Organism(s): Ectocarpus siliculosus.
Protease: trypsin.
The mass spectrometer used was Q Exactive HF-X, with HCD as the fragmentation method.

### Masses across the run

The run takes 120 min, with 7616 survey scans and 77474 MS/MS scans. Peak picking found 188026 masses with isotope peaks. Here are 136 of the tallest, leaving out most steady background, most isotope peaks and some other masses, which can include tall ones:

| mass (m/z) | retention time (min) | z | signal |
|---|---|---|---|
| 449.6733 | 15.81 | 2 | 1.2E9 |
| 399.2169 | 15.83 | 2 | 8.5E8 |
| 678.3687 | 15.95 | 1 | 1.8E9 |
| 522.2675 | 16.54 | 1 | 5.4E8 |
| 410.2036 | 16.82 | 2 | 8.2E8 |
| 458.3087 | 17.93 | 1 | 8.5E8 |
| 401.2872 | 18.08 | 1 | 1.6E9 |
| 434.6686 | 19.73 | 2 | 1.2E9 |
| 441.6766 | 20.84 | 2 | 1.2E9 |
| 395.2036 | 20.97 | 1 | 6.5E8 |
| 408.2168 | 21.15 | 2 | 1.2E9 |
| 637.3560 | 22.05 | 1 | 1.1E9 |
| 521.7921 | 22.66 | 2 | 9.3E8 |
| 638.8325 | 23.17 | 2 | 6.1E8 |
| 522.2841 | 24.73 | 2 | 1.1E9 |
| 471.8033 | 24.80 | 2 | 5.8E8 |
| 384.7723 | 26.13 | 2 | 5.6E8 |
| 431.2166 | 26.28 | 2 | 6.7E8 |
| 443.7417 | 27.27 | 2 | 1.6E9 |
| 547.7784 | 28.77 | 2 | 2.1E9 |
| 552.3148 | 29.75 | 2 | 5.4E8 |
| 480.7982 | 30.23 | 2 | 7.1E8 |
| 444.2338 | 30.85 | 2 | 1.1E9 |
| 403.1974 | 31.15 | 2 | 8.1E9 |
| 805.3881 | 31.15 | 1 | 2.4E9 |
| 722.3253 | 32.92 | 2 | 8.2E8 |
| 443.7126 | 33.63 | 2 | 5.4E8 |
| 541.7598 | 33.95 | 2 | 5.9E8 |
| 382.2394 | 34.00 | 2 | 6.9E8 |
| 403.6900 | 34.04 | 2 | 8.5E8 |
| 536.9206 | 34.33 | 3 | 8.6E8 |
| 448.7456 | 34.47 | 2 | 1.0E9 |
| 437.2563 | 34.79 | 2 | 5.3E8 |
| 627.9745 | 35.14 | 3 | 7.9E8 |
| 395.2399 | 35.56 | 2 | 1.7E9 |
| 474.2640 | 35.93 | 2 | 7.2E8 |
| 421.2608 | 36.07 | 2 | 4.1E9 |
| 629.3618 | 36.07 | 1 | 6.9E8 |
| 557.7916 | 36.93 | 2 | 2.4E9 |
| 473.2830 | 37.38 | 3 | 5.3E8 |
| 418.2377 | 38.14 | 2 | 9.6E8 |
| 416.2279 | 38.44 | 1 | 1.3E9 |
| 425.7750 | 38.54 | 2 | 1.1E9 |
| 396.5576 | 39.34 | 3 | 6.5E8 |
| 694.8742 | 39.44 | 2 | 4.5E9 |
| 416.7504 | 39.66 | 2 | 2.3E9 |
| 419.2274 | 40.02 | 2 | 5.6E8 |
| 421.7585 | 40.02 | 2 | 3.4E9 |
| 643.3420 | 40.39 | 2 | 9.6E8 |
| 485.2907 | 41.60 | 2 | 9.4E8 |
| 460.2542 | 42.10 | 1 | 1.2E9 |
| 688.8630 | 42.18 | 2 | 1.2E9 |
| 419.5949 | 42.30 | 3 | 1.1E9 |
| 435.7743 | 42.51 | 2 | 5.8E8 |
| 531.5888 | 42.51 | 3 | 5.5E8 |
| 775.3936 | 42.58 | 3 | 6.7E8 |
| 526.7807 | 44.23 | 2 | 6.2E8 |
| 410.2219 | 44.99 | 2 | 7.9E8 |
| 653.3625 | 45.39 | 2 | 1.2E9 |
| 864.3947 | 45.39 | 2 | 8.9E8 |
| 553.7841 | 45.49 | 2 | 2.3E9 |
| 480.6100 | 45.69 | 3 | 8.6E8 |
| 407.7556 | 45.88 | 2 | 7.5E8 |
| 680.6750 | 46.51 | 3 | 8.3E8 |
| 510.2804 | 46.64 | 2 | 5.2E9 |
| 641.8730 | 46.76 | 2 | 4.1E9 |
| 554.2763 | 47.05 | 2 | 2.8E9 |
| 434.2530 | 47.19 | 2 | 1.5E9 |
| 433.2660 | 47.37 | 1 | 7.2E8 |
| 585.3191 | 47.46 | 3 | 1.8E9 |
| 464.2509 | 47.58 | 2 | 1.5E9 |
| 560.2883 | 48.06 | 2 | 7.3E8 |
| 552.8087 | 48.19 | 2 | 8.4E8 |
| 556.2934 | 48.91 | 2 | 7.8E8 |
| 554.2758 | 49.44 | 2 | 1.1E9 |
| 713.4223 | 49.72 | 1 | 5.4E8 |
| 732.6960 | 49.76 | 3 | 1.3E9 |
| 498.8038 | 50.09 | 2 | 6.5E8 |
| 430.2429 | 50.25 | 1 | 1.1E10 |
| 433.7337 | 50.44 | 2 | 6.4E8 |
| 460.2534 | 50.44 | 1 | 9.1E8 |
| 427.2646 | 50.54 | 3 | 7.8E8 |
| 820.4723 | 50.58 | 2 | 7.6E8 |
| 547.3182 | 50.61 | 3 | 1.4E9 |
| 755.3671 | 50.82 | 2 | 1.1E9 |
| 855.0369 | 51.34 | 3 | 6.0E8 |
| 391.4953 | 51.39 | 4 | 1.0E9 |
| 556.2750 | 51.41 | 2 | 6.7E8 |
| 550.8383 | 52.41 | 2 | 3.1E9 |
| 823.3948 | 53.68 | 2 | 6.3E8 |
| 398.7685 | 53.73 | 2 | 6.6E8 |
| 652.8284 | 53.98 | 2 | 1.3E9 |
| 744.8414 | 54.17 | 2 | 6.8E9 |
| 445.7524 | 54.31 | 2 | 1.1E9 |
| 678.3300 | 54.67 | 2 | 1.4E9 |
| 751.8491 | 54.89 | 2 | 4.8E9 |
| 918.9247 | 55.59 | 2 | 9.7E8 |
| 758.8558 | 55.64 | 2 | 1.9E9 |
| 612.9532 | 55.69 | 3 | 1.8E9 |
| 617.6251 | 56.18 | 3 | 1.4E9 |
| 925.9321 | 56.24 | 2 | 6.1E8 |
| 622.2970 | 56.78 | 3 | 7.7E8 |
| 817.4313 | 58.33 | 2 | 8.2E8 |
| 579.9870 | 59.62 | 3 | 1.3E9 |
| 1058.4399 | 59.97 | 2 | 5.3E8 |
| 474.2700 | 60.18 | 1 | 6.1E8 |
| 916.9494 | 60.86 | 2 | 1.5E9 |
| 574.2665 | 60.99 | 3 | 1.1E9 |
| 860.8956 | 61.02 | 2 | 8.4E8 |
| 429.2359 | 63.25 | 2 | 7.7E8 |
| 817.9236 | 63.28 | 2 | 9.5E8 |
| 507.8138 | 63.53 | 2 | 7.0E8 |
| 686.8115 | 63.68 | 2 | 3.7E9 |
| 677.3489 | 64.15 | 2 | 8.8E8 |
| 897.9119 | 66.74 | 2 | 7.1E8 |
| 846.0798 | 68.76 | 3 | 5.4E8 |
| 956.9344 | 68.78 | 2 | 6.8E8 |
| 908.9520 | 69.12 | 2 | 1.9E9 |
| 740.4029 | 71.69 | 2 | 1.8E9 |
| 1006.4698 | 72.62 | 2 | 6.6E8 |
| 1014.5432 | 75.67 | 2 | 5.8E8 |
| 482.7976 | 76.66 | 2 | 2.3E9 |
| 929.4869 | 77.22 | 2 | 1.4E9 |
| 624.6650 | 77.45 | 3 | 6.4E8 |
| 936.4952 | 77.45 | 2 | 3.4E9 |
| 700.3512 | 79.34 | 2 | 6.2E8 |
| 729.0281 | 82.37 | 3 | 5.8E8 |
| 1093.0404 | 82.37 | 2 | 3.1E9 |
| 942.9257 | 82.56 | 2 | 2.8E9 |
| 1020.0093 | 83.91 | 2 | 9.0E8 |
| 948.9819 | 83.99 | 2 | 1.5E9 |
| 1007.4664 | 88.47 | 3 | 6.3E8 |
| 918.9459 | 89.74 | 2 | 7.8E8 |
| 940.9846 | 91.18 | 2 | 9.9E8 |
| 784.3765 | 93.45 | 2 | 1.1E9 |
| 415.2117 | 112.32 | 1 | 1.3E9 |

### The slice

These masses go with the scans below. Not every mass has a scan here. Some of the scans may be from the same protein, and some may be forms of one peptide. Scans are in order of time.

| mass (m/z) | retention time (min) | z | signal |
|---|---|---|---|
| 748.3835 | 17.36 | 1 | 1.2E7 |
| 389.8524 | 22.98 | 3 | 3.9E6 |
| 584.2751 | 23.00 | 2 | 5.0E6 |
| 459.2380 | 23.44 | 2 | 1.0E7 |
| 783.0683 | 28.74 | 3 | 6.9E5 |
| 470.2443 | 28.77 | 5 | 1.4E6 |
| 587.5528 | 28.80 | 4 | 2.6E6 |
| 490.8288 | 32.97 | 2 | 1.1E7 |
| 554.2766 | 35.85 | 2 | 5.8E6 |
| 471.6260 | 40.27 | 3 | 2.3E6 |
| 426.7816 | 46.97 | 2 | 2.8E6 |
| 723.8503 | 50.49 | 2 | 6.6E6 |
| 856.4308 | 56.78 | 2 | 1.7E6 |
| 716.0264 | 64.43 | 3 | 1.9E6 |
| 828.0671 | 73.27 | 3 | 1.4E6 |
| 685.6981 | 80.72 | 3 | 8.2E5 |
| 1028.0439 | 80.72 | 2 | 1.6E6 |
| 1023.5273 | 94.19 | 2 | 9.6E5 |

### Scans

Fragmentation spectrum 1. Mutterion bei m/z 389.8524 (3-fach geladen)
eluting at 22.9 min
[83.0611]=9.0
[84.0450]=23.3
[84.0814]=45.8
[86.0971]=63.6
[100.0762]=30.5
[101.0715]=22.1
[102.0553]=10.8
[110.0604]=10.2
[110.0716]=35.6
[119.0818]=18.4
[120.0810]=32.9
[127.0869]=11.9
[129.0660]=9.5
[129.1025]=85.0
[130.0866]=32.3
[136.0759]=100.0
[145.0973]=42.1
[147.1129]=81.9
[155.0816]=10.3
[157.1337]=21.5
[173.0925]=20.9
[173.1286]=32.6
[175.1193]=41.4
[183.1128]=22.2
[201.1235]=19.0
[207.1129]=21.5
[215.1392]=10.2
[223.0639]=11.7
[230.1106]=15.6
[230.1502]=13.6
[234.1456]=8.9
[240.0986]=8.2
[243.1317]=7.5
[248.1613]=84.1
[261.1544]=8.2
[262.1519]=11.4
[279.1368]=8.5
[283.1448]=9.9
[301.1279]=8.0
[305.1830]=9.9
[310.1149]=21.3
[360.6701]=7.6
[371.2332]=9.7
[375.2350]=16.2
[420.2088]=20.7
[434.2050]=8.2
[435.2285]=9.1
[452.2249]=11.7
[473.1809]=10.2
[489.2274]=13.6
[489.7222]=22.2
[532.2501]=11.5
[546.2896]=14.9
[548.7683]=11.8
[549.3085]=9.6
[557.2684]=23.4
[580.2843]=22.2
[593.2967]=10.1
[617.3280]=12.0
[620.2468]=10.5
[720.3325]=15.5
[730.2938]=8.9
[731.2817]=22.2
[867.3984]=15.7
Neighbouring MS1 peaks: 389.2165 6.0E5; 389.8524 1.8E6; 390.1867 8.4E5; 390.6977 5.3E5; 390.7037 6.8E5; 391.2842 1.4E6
Peaks accounted for: y1 (147.11), y2 (248.16), y4 (420.21), y5 (557.27), y5^2 (279.14), y6 (720.33), y6^2 (360.67), y7 (867.40), y7^2 (434.21), b2 (173.09), y1-H2O (129.10), y1-NH3 (130.09), y2-H2O (230.15), y8-H2O^2 (489.23), y8-NH3^2 (489.72), b2-H2O (155.08), a2 (145.10), int(YH) (301.13), int(HGD) (310.11), int(YHGD) (473.18), Q-NH3 immonium (84.05), K-NH3 immonium (84.08), Q immonium (101.07), H immonium (110.07), F immonium (120.08), Y immonium (136.08)
Candidates:
#1 ATQFYHGDTK (99%)
Protein: 2-oxoglutarate dehydrogenase, mitochondrial (OGDC, D7FKZ0)

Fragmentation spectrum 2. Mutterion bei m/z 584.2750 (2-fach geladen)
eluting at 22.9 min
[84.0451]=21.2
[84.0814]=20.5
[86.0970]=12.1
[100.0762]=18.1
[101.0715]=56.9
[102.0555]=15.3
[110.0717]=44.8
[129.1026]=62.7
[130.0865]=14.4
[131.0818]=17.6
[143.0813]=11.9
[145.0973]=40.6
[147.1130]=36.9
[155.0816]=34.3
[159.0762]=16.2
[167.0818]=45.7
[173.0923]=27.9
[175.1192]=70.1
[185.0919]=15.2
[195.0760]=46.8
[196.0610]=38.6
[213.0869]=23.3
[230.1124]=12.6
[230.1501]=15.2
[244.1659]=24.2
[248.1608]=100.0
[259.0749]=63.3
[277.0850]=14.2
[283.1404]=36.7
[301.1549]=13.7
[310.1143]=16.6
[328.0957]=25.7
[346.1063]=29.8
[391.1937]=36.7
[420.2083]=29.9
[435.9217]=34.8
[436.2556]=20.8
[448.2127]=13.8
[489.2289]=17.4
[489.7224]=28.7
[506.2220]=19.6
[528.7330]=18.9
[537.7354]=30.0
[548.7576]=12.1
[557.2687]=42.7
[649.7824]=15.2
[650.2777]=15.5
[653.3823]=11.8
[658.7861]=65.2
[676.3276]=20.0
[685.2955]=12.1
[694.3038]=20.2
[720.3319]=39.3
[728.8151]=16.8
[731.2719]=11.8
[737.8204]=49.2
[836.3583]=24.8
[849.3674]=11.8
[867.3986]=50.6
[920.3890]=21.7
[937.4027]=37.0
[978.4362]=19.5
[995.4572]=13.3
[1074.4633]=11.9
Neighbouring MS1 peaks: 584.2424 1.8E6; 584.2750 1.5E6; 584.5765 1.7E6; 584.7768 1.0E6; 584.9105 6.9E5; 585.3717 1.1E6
The same neutral mass as scan 1, in a different charge state and at about the same time. Recurring here: scan 1's b2, y1, y2, y4, y5, y6 and y7.
Peaks accounted for: y1 (147.11), y2 (248.16), y4 (420.21), y5 (557.27), y6 (720.33), y7 (867.40), y8 (995.46), y9^2 (548.76), b2 (173.09), b3 (301.15), b8 (920.39), y1-H2O (129.10), y1-NH3 (130.09), y2-H2O (230.15), y8-NH3 (978.44), y8-H2O^2 (489.23), y8-NH3^2 (489.72), b2-H2O (155.08), b3-H2O (283.14), a2 (145.10), int(HGD) (310.11), Q-NH3 immonium (84.05), K-NH3 immonium (84.08), Q immonium (101.07), H immonium (110.07)
Candidates:
#1 ATQFYHGDTK (99%)
Protein: 2-oxoglutarate dehydrogenase, mitochondrial (OGDC, D7FKZ0)
Likely co-fragmented peptide: EM(ox)SAGGQHTC(cam)GIDTDR, charge 3, m/z 584.24; its peaks: y1 (175.12), b2 (277.09), y3 (391.19), y4 (506.22), y6 (676.33), y7 (836.36), y8 (937.40), y9 (1074.46)

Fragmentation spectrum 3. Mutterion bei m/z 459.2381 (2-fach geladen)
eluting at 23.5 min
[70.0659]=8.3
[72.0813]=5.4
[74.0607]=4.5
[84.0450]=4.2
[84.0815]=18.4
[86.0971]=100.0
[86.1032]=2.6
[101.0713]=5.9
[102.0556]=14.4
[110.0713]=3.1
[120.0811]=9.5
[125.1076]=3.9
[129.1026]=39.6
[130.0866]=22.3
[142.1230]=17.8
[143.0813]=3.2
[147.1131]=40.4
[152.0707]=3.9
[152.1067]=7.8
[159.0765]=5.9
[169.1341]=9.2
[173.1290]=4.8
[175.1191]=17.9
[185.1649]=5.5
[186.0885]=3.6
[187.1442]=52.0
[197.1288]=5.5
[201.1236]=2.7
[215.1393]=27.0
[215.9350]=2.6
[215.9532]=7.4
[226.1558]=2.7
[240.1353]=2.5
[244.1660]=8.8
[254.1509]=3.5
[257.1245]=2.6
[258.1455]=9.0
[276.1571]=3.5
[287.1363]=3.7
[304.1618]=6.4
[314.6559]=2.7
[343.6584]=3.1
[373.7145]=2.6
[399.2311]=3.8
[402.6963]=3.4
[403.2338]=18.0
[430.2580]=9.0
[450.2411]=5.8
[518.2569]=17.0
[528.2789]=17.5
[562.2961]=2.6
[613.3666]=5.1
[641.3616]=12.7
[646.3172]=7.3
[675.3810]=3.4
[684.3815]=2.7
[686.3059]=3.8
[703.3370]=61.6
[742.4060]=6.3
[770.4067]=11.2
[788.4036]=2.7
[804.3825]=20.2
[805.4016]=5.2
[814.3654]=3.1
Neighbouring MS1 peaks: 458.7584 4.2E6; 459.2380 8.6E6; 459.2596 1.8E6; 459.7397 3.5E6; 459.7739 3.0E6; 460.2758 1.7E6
Peaks accounted for: y1 (175.12), y2 (304.16), y3 (403.23), y4 (518.26), y5 (646.32), y6 (703.34), y7 (804.38), y7^2 (402.70), b2 (215.14), y2-NH3 (287.14), y5-H2O^2 (314.66), y6-NH3 (686.31), y6-NH3^2 (343.66), b2-H2O (197.13), b3-H2O (254.15), a2 (187.14), a3 (244.17), int(TG) (159.08), int(GQ) (186.09), V immonium (72.08), T immonium (74.06), E-H2O immonium (84.05), L/I immonium (86.10), Q immonium (101.07), E immonium (102.06)
Candidates:
#1 LTGQDVER (99%)
Protein: 2-oxoglutarate dehydrogenase, mitochondrial (OGDC, D7FKZ0)

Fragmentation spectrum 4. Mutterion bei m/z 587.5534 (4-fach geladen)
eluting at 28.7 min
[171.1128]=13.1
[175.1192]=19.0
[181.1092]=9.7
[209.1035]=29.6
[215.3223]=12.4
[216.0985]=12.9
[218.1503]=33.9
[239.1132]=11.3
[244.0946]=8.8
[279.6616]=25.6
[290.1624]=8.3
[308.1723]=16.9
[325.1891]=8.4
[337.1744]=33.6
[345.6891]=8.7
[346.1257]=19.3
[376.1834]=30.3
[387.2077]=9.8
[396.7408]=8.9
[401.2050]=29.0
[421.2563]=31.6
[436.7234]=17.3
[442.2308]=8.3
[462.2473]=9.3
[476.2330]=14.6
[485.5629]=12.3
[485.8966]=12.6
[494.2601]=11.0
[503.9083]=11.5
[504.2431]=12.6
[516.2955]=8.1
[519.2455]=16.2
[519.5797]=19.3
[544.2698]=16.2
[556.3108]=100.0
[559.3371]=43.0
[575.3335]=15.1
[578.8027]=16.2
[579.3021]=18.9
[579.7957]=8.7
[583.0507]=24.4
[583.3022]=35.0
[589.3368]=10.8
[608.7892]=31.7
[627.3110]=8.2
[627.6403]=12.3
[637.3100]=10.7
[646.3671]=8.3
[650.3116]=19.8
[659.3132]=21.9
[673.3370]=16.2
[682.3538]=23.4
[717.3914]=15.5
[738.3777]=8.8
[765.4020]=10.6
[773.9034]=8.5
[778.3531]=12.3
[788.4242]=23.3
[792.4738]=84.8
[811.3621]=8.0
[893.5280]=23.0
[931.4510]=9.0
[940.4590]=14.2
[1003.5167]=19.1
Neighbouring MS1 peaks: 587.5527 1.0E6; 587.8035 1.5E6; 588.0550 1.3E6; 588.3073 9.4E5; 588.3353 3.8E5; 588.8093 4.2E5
Peaks accounted for: y2 (218.15), y7 (792.47), y7^2 (396.74), y8 (893.53), y13^2 (738.38), y14^2 (773.90), b2 (209.10), b3 (308.17), b4 (421.26), b5^2 (279.66), b6 (673.34), b6^2 (337.17), b7^2 (401.21), b8^2 (436.72), b10^2 (544.27), b11^2 (608.79), b12^2 (659.31), b13^3 (485.56), b14^3 (519.25), b17^2 (940.46), b17^3 (627.31), b3-H2O (290.16), b12-H2O^2 (650.31), b17-H2O^2 (931.45), a2 (181.11), precursor-H2O^4 (583.05), precursor-NH3^4 (583.30), int(AV) (171.11), int(TN) (216.10), int(TH) (239.11), int(DQ) (244.09), int(PLN) (325.19), int(PLNH) (462.25), int(PLNHL) (575.33), int(PLNHLA) (646.37), b13^3 13C (485.90), b14^3 13C (519.58), b17^3 13C (627.64)
Candidates:
#1 HAVLHDQATNETHTPLNHLAK (99%)
Protein: 2-oxoglutarate dehydrogenase, mitochondrial (OGDC, D7FKZ0)

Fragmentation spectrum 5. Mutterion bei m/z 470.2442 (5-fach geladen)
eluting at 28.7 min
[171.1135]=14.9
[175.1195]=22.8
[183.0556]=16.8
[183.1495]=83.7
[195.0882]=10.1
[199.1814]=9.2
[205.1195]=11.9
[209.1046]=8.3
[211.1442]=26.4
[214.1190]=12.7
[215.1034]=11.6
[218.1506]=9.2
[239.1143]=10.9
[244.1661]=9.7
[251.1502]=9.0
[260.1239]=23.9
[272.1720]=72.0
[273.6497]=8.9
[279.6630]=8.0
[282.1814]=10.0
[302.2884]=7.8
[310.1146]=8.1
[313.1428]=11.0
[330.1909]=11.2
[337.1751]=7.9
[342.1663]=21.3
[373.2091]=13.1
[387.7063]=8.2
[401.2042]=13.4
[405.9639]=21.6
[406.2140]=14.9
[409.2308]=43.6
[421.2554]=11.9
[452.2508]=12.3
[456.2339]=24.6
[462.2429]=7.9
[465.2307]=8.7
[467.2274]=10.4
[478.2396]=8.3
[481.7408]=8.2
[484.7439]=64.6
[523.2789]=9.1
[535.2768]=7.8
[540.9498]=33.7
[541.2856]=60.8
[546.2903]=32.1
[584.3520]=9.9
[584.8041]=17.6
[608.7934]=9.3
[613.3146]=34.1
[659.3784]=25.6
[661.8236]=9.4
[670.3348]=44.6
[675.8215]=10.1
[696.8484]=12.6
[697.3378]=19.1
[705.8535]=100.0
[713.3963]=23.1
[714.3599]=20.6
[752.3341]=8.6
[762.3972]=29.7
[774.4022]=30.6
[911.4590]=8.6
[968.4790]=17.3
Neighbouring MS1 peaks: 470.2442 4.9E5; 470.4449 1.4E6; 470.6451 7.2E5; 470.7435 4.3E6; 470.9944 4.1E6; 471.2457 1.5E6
The same neutral mass as scan 4, in a different charge state and at about the same time. Recurring here: scan 4's b2, b4, b5^2, b6^2, b7^2, b11^2 and y2.
Peaks accounted for: y2 (218.15), b2 (209.10), b4 (421.26), b5^2 (279.66), b6^2 (337.18), b7^2 (401.20), b11^2 (608.79), b9-H2O^2 (478.24)
Candidates:
#1 HAVLHDQATNETHTPLNHLAK (90%)
Protein: 2-oxoglutarate dehydrogenase, mitochondrial (OGDC, D7FKZ0)

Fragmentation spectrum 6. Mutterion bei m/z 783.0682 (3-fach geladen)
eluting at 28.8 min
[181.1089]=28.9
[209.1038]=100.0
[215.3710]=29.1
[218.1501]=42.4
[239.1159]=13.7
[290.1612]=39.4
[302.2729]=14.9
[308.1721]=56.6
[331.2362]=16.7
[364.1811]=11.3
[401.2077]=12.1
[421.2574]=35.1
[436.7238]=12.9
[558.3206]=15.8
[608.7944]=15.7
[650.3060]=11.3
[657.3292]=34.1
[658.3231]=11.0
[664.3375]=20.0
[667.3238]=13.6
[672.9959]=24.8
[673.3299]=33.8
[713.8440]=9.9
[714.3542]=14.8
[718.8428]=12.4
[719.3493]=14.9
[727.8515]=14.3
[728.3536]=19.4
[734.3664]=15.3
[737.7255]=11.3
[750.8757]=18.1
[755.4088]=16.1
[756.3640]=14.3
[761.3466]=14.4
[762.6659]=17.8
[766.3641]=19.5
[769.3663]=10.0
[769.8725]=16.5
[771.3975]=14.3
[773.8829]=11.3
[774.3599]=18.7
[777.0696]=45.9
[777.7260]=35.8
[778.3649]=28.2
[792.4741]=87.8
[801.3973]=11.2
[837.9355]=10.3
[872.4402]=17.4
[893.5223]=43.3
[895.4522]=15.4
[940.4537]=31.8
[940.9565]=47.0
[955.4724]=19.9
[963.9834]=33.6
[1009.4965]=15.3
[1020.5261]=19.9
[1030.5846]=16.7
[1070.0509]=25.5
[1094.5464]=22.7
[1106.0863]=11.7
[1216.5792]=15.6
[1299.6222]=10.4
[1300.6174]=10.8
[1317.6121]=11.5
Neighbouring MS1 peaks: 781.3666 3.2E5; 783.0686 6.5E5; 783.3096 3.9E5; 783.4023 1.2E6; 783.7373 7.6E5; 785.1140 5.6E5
The same neutral mass as scan 4, in a different charge state and at about the same time. Shared peaks include scan 4's b6, b7^2, b8^2, b11^2, b17^2, y2, y7 and y8.
Peaks accounted for: y2 (218.15), y3 (331.24), y7 (792.47), y8 (893.52), y9 (1030.58), y15^2 (837.94), y16^2 (895.45), y17^2 (963.98), y18^2 (1020.53), y19^2 (1070.05), b2 (209.10), b3 (308.17), b4 (421.26), b5 (558.32), b6 (673.33), b7 (801.40), b7^2 (401.21), b8 (872.44), b8^2 (436.72), b11 (1216.58), b11^2 (608.79), b12 (1317.61), b13^2 (727.85), b14^2 (778.36), b17^2 (940.45), b3-H2O (290.16), b9-H2O (955.47), b12-H2O (1299.62), b12-NH3 (1300.62), b12-H2O^2 (650.31), b13-H2O^2 (718.84), b14-H2O^2 (769.37), a2 (181.11), precursor-H2O^3 (777.07), int(TH) (239.12), b13-H2O^2 13C (719.35), b13^2 13C (728.35), b14-H2O^2 13C (769.87), b17^2 13C (940.96)
Candidates:
#1 HAVLHDQATNETHTPLNHLAK (99%)
Protein: 2-oxoglutarate dehydrogenase, mitochondrial (OGDC, D7FKZ0)

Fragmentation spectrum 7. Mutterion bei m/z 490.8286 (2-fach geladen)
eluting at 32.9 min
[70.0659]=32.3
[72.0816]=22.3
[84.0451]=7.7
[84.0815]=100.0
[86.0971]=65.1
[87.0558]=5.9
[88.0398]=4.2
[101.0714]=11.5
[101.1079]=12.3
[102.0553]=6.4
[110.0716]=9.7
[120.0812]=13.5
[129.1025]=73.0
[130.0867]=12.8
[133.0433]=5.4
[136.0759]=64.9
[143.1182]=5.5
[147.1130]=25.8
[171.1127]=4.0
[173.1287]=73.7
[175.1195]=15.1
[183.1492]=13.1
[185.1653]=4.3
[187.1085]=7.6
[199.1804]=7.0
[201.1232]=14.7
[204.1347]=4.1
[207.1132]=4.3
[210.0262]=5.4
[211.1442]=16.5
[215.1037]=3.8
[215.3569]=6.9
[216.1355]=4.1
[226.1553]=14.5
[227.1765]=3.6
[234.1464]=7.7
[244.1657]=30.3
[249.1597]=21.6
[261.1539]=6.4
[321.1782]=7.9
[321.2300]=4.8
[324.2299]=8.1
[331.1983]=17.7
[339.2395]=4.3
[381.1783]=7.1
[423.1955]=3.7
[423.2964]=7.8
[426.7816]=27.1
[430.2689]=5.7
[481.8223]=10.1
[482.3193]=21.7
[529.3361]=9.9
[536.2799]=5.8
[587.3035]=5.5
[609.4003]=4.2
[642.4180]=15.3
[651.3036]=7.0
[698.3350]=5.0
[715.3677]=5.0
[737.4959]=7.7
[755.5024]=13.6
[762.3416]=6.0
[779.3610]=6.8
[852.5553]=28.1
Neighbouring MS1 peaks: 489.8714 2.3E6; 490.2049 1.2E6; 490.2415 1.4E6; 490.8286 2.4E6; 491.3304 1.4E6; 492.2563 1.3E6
Peaks accounted for: y1 (147.11), y2 (244.17), y3 (331.20), y4 (430.27), y5 (529.34), y6 (642.42), y7 (755.50), y8 (852.56), y8^2 (426.78), b2 (226.16), b3 (339.24), b7 (737.50), y1-H2O (129.10), y1-NH3 (130.09), b3-H2O (321.23), a1 (101.11), precursor-H2O^2 (481.82), precursor-NH3^2 (482.32), int(PLI) (324.23), int(PLIV) (423.30), int(PLIVVS) (609.40), P immonium (70.07), V immonium (72.08), K-NH3 immonium (84.08), L/I immonium (86.10)
Candidates:
#1 KPLIVVSPK (99%)
Protein: 2-oxoglutarate dehydrogenase, mitochondrial (OGDC, D7FKZ0)

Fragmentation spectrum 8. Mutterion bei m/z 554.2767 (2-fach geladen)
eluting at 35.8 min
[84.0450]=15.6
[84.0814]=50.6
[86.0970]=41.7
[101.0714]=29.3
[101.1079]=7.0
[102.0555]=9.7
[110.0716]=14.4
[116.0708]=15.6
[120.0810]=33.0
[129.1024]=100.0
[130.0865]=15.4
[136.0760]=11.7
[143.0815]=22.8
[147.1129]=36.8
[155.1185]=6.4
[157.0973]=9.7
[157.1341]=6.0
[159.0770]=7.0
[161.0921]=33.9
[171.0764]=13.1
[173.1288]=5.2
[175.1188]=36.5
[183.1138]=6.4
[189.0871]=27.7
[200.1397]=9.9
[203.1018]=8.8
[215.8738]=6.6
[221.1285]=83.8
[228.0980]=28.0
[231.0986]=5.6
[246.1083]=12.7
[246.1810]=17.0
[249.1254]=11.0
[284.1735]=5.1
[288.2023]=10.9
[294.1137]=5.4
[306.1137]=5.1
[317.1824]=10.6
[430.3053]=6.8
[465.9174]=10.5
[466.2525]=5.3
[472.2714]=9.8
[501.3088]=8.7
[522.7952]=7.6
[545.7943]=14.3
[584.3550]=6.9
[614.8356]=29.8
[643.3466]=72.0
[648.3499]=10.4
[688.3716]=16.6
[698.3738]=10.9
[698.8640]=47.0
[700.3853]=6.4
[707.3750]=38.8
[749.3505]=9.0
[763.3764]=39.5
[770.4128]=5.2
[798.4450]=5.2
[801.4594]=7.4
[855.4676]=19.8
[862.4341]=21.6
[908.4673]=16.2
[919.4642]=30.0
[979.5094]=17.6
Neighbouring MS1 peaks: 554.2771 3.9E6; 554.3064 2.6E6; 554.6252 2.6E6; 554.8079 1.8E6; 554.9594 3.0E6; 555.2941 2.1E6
Peaks accounted for: y1 (175.12), y2 (288.20), y4 (501.31), y5 (648.35), y6 (763.38), y8 (919.46), b2 (189.09), b3 (246.11), y5-CH4SO (584.36), y7-CH4SO (798.45), y8-CH4SO (855.47), b2-H2O (171.08), b3-H2O (228.10), a2 (161.09), L/I immonium (86.10)
Candidates:
#1 STGVDM(ox)NVLR (99%)
Protein: 2-oxoglutarate dehydrogenase, mitochondrial (OGDC, D7FKZ0)
Likely co-fragmented peptide: KASFEDAIVK, charge 2, m/z 554.31; its peaks: y1 (147.11), b2 (200.14), y2 (246.18), y4 (430.31), b7 (749.35), b8 (862.43), y8 (908.47), y9 (979.51)

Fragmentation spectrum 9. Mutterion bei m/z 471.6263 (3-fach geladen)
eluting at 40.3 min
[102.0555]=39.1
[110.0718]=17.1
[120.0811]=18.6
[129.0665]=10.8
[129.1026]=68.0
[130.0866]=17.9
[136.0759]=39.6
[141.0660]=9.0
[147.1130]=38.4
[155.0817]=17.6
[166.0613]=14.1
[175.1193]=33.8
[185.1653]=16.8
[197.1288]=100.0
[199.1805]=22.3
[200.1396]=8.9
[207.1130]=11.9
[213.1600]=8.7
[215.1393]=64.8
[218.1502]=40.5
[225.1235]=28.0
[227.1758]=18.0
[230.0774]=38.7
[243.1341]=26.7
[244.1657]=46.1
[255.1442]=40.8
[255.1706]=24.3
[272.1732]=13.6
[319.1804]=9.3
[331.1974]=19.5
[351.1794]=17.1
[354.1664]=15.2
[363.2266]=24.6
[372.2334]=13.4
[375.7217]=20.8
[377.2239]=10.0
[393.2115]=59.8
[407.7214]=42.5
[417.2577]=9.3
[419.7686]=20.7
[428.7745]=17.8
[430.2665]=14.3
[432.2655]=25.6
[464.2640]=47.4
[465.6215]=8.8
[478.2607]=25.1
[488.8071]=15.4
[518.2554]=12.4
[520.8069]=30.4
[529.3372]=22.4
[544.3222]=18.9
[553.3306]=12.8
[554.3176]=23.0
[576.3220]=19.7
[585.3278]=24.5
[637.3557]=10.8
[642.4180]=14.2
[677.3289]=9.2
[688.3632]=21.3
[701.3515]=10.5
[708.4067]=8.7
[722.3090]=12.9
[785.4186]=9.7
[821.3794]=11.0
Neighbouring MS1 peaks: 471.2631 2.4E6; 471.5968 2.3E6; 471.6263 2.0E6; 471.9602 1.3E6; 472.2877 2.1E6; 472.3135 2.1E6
Against scan 7, the neutral mass is about 432.21 Da heavier. Shared peaks include scan 7's y1, y2, y3, y4, y5 and y6.
Peaks accounted for: y1 (147.11), y2 (244.17), y3 (331.20), y4 (430.27), y5 (529.34), y6 (642.42), y1-H2O (129.10), y1-NH3 (130.09), b6-H2O^2 (377.22), a1 (102.06), precursor-H2O^3 (465.62), F immonium (120.08)
Candidates:
#1 EFRKPLIVVSPK (95%)
Protein: 2-oxoglutarate dehydrogenase, mitochondrial (OGDC, D7FKZ0)

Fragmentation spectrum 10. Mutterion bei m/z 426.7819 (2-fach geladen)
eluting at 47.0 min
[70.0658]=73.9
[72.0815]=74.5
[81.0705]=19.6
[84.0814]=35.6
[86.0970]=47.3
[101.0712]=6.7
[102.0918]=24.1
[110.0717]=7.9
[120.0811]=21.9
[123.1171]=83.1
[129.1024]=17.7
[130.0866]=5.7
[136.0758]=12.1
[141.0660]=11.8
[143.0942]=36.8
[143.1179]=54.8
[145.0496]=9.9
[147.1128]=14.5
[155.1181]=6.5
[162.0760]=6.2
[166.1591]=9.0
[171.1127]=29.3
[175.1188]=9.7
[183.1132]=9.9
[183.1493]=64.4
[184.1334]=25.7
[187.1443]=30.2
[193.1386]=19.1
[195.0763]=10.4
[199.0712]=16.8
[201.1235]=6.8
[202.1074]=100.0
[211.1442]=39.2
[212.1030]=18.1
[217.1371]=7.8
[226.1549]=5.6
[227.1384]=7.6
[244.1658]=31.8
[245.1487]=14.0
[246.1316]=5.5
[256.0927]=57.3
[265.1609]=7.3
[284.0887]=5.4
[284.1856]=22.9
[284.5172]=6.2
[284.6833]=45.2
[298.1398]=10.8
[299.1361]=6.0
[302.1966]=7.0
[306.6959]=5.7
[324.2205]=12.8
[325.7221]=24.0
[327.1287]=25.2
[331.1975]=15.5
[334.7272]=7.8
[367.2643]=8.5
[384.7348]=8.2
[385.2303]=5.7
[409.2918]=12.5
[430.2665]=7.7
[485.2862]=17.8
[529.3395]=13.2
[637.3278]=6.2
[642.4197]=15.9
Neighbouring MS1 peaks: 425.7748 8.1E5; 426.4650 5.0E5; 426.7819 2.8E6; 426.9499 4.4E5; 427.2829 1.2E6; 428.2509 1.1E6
Compared with scan 7, the neutral mass is about 128.09 Da lighter. Recurring here: scan 7's y1, y2, y3, y4, y5 and y6. Moved by the same mass: that scan's b3 to 211.14 (b2 here).
Peaks accounted for: y1 (147.11), y2 (244.17), y3 (331.20), y4 (430.27), y5 (529.34), y6 (642.42), b2 (211.14), y1-H2O (129.10), y1-NH3 (130.09), y2-H2O (226.15), y2-NH3 (227.14), a2 (183.15), P immonium (70.07), V immonium (72.08), K-NH3 immonium (84.08), L/I immonium (86.10)
Candidates:
#1 PLIVVSPK (95%)
Protein: 2-oxoglutarate dehydrogenase, mitochondrial (OGDC, D7FKZ0)

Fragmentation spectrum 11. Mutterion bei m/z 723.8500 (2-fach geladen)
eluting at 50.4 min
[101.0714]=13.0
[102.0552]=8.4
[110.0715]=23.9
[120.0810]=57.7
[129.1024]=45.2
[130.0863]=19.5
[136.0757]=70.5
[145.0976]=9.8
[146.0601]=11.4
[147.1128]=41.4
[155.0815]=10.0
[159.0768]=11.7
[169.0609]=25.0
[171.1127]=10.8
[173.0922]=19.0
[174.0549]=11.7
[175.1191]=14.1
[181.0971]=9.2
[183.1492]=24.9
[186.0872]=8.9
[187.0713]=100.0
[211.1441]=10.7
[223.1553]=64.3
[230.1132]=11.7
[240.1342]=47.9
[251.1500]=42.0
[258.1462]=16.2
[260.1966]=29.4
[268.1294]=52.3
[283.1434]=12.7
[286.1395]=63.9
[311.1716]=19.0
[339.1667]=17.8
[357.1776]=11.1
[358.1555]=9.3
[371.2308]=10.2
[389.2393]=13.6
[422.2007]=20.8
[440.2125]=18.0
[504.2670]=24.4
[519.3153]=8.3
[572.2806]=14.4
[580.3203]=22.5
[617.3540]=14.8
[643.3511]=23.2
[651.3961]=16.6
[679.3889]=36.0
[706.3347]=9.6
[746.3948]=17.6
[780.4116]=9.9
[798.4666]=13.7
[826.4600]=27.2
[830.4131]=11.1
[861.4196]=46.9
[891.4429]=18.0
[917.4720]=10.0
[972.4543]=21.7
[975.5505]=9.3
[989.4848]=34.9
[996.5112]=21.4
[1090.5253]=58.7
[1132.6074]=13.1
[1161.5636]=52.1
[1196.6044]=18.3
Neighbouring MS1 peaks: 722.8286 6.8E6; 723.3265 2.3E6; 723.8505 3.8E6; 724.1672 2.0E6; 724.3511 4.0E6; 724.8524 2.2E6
Peaks accounted for: y1 (147.11), y2 (260.20), y3 (389.24), y4 (504.27), y5 (617.35), y6 (746.39), y7 (861.42), y8 (989.48), y9 (1090.53), y10 (1161.56), b2 (187.07), b3 (286.14), b4 (357.18), y1-H2O (129.10), y1-NH3 (130.09), y3-H2O (371.23), y8-NH3 (972.45), y10-H2O^2 (572.28), b2-H2O (169.06), b3-H2O (268.13), b4-H2O (339.17), b5-H2O (440.21), a1 (102.06), a2 (159.08), a3 (258.15), int(AT-CO) (145.10), int(AT-H2O) (155.08), int(VA) (171.11), int(AT) (173.09), int(TQ) (230.11), Q immonium (101.07)
Candidates:
#1 EGVATQDELDEIK (99%)
Protein: 2-oxoglutarate dehydrogenase, mitochondrial (OGDC, D7FKZ0)

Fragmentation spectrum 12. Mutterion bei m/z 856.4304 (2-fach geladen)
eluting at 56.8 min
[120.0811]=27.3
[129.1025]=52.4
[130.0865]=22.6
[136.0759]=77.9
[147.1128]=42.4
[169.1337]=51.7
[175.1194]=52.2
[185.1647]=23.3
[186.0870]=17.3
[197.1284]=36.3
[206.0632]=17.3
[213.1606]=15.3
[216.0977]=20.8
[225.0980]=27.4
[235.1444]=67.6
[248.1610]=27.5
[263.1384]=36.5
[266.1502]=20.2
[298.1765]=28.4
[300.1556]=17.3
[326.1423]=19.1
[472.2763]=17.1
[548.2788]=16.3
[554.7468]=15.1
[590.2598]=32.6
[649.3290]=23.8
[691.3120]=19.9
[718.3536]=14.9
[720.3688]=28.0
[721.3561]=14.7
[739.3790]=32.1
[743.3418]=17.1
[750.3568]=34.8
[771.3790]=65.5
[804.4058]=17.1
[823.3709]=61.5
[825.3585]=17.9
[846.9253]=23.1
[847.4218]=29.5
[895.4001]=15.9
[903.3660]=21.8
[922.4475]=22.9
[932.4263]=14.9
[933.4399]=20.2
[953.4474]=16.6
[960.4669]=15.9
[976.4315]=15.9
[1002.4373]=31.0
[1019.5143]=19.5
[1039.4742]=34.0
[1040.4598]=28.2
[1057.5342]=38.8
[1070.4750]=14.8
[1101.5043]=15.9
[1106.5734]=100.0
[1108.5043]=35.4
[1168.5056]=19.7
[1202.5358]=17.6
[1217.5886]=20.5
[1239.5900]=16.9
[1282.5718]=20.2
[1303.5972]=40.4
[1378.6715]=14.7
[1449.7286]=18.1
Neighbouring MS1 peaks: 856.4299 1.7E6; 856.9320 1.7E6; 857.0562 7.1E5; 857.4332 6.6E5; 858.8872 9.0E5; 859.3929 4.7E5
Peaks accounted for: y1 (147.11), y10 (1039.47), y11 (1202.54), y12 (1303.60), y14^2 (750.36), b2 (213.16), y1-H2O (129.10), y1-NH3 (130.09), y12-CH4SO (1239.59), y14-CH4SO^2 (718.35), a2 (185.16), precursor-H2O^2 (847.42), Y immonium (136.08)
Candidates:
#1 VLPVTYSSLM(ox)QSDAGK (80%)
Protein: TFIIS N-terminal domain-containing protein (Esi_0005_0241, D8LNV8), if the peptide is right

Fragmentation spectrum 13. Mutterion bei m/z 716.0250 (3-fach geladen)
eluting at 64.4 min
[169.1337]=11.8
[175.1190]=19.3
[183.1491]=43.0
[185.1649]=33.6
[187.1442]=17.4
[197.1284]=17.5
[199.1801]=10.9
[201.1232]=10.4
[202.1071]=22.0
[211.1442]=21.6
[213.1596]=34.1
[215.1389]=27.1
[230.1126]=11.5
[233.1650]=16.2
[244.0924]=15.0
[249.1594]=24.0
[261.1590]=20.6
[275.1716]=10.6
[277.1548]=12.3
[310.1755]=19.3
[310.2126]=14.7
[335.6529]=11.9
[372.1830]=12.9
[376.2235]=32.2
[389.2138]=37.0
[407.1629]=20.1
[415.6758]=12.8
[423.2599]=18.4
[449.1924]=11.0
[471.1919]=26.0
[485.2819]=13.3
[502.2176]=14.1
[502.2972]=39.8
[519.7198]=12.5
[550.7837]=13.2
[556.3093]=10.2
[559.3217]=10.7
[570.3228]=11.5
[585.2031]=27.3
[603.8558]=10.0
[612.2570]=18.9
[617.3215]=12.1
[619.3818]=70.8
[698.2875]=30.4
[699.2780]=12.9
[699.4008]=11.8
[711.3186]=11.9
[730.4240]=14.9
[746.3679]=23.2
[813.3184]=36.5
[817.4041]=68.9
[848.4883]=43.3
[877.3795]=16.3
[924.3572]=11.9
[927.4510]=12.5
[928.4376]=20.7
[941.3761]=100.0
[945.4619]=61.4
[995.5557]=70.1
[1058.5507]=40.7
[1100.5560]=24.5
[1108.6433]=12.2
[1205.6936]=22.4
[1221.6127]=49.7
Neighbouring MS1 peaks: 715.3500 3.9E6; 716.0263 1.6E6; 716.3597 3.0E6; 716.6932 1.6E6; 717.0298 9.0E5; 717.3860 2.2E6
Peaks accounted for: y2 (310.18), y3 (423.26), y5 (619.38), y7 (848.49), y8 (995.56), y9 (1108.64), y10 (1205.69), b5 (585.20), b6 (698.29), b7 (813.32), b7^2 (407.16), b8 (941.38), b8^2 (471.19), b9^2 (519.72), b8-CH4SO (877.38), b8-NH3 (924.36), int(PVL) (310.21), int(VLY) (376.22)
Candidates:
#1 M(ox)GHNEIDQPLFTQPVLYK (99%)
Protein: 2-oxoglutarate dehydrogenase, mitochondrial (OGDC, D7FKZ0)

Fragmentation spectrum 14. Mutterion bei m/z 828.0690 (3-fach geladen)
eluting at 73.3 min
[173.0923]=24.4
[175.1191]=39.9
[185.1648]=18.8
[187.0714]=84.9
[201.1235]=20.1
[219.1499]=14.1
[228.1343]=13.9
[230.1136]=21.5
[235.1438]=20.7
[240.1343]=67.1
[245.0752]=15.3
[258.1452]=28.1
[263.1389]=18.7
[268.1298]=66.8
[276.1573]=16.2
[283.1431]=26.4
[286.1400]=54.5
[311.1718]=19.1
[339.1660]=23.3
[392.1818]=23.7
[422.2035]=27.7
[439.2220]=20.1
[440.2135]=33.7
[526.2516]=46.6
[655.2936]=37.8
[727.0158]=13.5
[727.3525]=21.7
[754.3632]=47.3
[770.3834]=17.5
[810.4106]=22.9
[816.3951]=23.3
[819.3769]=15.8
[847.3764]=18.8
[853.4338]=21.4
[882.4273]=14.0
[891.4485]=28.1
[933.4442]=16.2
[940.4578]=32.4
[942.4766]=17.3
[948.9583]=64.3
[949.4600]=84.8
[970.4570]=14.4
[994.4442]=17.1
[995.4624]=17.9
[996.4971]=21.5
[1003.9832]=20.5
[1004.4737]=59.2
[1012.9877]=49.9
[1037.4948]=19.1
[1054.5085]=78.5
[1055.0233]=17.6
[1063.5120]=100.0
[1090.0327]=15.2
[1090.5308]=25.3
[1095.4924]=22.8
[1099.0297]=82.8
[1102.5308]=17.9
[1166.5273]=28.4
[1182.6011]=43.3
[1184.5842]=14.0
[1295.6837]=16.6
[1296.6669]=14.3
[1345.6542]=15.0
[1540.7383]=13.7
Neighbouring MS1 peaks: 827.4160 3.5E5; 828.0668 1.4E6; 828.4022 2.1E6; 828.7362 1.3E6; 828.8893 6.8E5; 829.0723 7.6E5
Relative to scan 11, the neutral mass is about 1035.50 Da heavier. Recurring here: scan 11's b2 and b3. Shifted by that mass: scan 11's y1 to 1182.60 (y10 here), y2 to 1295.68 (y11 here).
Peaks accounted for: y2 (276.16), y3 (439.22), y4 (526.25), y5 (655.29), y6 (754.36), y7 (853.43), y8 (940.46), y9 (1054.51), y10 (1182.60), y11 (1295.68), y13^2 (770.38), y15^2 (891.45), y16^2 (948.96), y17^2 (1012.99), y18^2 (1063.51), y19^2 (1099.03), b2 (187.07), b3 (286.14), y17-H2O^2 (1003.98), y17-NH3^2 (1004.47), y19-H2O^2 (1090.03), b3-H2O (268.13), b4-H2O (339.17), b5-H2O (440.21), b18-NH3^2 (970.46), a3 (258.15), int(AT) (173.09), int(GVA) (228.13), int(TQ) (230.11), int(DE) (245.08), y16^2 13C (949.46), y19-H2O^2 13C (1090.53)
Candidates:
#1 EGVATQDELDEIKNSVVESYEK (99%)
Protein: 2-oxoglutarate dehydrogenase, mitochondrial (OGDC, D7FKZ0)

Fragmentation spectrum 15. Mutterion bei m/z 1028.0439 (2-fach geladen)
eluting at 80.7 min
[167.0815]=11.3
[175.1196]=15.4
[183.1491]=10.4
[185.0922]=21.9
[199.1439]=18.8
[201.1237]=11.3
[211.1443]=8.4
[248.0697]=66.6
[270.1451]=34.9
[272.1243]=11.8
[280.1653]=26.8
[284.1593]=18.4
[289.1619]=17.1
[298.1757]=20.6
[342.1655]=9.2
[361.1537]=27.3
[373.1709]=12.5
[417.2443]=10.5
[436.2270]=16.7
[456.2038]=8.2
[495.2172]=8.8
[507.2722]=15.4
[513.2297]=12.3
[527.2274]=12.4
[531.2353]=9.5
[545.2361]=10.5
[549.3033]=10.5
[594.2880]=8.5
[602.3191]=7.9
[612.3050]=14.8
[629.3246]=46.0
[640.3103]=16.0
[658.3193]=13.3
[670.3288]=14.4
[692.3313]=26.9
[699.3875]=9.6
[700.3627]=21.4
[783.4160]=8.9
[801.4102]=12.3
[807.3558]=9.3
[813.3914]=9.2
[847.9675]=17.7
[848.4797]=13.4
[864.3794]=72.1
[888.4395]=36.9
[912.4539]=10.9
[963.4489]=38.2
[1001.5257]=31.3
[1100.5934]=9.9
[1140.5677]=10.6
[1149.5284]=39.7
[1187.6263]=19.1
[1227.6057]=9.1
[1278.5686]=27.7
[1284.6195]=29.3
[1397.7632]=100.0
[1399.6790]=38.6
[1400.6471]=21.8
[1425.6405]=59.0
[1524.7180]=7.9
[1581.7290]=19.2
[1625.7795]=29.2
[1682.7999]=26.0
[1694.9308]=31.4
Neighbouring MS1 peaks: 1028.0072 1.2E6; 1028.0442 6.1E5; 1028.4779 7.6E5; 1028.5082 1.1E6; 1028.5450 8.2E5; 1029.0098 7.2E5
Peaks accounted for: y4 (417.24), y6 (629.32), y7 (700.36), y8 (801.41), y9 (888.44), y10 (1001.53), y11 (1100.59), y12 (1187.63), y14 (1397.76), y14^2 (699.39), y17 (1694.93), y17^2 (847.97), b2 (248.07), b3 (361.15), b5 (545.24), b6 (658.32), y2-NH3 (201.12), b5-H2O (527.23), b6-H2O (640.31), int(TAP) (270.15), int(IPS-H2O) (280.17), int(IPS) (298.18)
Candidates:
#1 SC(cam)IPSLPISVISTAPDAQAK (99%)
Protein: 2-oxoglutarate dehydrogenase, mitochondrial (OGDC, D7FKZ0)

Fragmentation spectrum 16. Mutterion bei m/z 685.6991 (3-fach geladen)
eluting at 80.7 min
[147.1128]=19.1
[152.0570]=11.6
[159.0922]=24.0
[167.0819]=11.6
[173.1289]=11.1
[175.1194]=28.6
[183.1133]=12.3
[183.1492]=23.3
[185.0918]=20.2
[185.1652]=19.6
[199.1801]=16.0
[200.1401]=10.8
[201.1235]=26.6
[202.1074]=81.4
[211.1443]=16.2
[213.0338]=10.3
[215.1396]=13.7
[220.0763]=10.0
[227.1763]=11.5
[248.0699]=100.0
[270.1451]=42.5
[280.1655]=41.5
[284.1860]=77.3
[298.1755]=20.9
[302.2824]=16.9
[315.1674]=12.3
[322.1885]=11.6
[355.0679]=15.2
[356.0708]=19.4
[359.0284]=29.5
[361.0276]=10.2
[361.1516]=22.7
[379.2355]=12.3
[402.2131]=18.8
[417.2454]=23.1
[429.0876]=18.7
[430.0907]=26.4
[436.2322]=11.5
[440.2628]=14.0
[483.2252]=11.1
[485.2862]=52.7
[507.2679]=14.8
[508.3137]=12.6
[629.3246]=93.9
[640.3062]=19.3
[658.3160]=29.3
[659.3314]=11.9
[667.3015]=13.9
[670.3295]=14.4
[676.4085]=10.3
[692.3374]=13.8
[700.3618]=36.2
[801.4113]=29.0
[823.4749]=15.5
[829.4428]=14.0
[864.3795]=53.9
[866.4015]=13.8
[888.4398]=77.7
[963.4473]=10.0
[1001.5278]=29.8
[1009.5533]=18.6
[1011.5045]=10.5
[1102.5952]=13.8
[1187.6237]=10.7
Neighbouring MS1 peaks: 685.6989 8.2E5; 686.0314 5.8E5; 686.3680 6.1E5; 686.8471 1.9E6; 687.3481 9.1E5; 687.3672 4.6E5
Same neutral mass as scan 15, at another charge and at about the same time. Recurring here: that scan's b6, y4, y6, y7, y8, y9, y10 and y12.
Peaks accounted for: y1 (147.11), y4 (417.25), y6 (629.32), y6^2 (315.17), y7 (700.36), y8 (801.41), y9 (888.44), y10 (1001.53), y12 (1187.62), b2 (248.07), b3 (361.15), b6 (658.32), y2-H2O (200.14), y2-NH3 (201.12), b6-H2O (640.31), a2 (220.08), int(TAP) (270.15), int(IPS-H2O) (280.17), int(IPS) (298.18), int(PSLPI) (508.31)
Candidates:
#1 SC(cam)IPSLPISVISTAPDAQAK (99%)
Protein: 2-oxoglutarate dehydrogenase, mitochondrial (OGDC, D7FKZ0)

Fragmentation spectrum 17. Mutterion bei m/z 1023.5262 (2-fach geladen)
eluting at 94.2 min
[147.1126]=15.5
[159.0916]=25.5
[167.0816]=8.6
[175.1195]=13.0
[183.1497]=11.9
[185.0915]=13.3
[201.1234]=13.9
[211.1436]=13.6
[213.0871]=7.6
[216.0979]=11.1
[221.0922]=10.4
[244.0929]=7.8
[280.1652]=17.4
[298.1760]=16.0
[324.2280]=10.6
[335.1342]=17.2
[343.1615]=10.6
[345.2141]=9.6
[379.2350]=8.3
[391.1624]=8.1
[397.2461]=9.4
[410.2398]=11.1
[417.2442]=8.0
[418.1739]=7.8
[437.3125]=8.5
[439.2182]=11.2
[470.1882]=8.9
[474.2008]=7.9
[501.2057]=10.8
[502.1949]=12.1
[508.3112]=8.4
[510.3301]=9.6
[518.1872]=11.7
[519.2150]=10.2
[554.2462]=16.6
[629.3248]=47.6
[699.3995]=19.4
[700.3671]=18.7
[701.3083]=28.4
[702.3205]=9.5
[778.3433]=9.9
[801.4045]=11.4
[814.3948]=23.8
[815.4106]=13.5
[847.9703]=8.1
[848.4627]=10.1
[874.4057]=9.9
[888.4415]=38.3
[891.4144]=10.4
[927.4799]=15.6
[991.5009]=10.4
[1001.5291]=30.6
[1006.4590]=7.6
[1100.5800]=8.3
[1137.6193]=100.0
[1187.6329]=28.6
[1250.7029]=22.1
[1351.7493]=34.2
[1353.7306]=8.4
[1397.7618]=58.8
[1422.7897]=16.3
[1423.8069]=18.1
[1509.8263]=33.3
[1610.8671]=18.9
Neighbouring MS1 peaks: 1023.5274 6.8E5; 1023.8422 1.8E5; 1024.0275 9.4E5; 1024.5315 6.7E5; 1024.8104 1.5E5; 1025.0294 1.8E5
Compared with scan 15, the neutral mass is about 9.04 Da lighter. Recurring here: scan 15's y7, y8, y9, y10, y11, y12, y14 and y17^2.
Peaks accounted for: y1 (147.11), y4 (417.24), y6 (629.32), y7 (700.37), y8 (801.40), y9 (888.44), y10 (1001.53), y11 (1100.58), y12 (1187.63), y14 (1397.76), y17^2 (847.97), y2-NH3 (201.12), b5-H2O (518.19), int(IPS-H2O) (280.17), int(IPS) (298.18), int(LPI) (324.23), int(PISV) (397.25), int(PSLPI) (508.31), int(PISVI) (510.33)
Candidates:
#1 SC(triox)IPSLPISVISTAPDAQAK (85%)
Protein: 2-oxoglutarate dehydrogenase, mitochondrial (OGDC, D7FKZ0)

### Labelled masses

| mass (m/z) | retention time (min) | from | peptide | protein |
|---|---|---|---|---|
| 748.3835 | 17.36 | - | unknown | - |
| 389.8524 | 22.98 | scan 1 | ATQFYHGDTK | OGDC |
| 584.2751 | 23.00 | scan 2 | ATQFYHGDTK | OGDC |
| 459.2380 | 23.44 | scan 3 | LTGQDVER | OGDC |
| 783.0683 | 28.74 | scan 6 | HAVLHDQATNETHTPLNHLAK | OGDC |
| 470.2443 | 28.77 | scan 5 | HAVLHDQATNETHTPLNHLAK | OGDC |
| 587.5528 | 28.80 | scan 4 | HAVLHDQATNETHTPLNHLAK | OGDC |
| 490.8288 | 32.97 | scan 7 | KPLIVVSPK | OGDC |
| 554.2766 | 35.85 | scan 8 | STGVDM(ox)NVLR | OGDC |
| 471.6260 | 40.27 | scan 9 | EFRKPLIVVSPK | OGDC |
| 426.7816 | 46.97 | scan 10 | PLIVVSPK | OGDC |
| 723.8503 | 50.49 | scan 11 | EGVATQDELDEIK | OGDC |
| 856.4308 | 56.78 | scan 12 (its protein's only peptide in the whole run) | VLPVTYSSLM(ox)QSDAGK (uncertain) | TFIIS N-terminal domain-containing protein (D8LNV8), if the peptide is right (rests on one peptide) |
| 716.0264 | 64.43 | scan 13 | M(ox)GHNEIDQPLFTQPVLYK | OGDC |
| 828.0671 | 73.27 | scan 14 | EGVATQDELDEIKNSVVESYEK | OGDC |
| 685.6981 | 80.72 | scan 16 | SC(cam)IPSLPISVISTAPDAQAK | OGDC |
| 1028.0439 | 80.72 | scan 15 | SC(cam)IPSLPISVISTAPDAQAK | OGDC |
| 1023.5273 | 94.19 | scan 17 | SC(triox)IPSLPISVISTAPDAQAK | OGDC |

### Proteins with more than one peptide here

- Scans 1, 2, 3, 4, 5, 6, 7, 8, 9, 10, 11, 13, 14, 15, 16 and 17: 11 peptides of 2-oxoglutarate dehydrogenase, mitochondrial (OGDC, D7FKZ0). These scans cover residues 346-355, 469-486, 505-526, 560-569, 627-634, 641-681 and 816-827 of its 866 residues.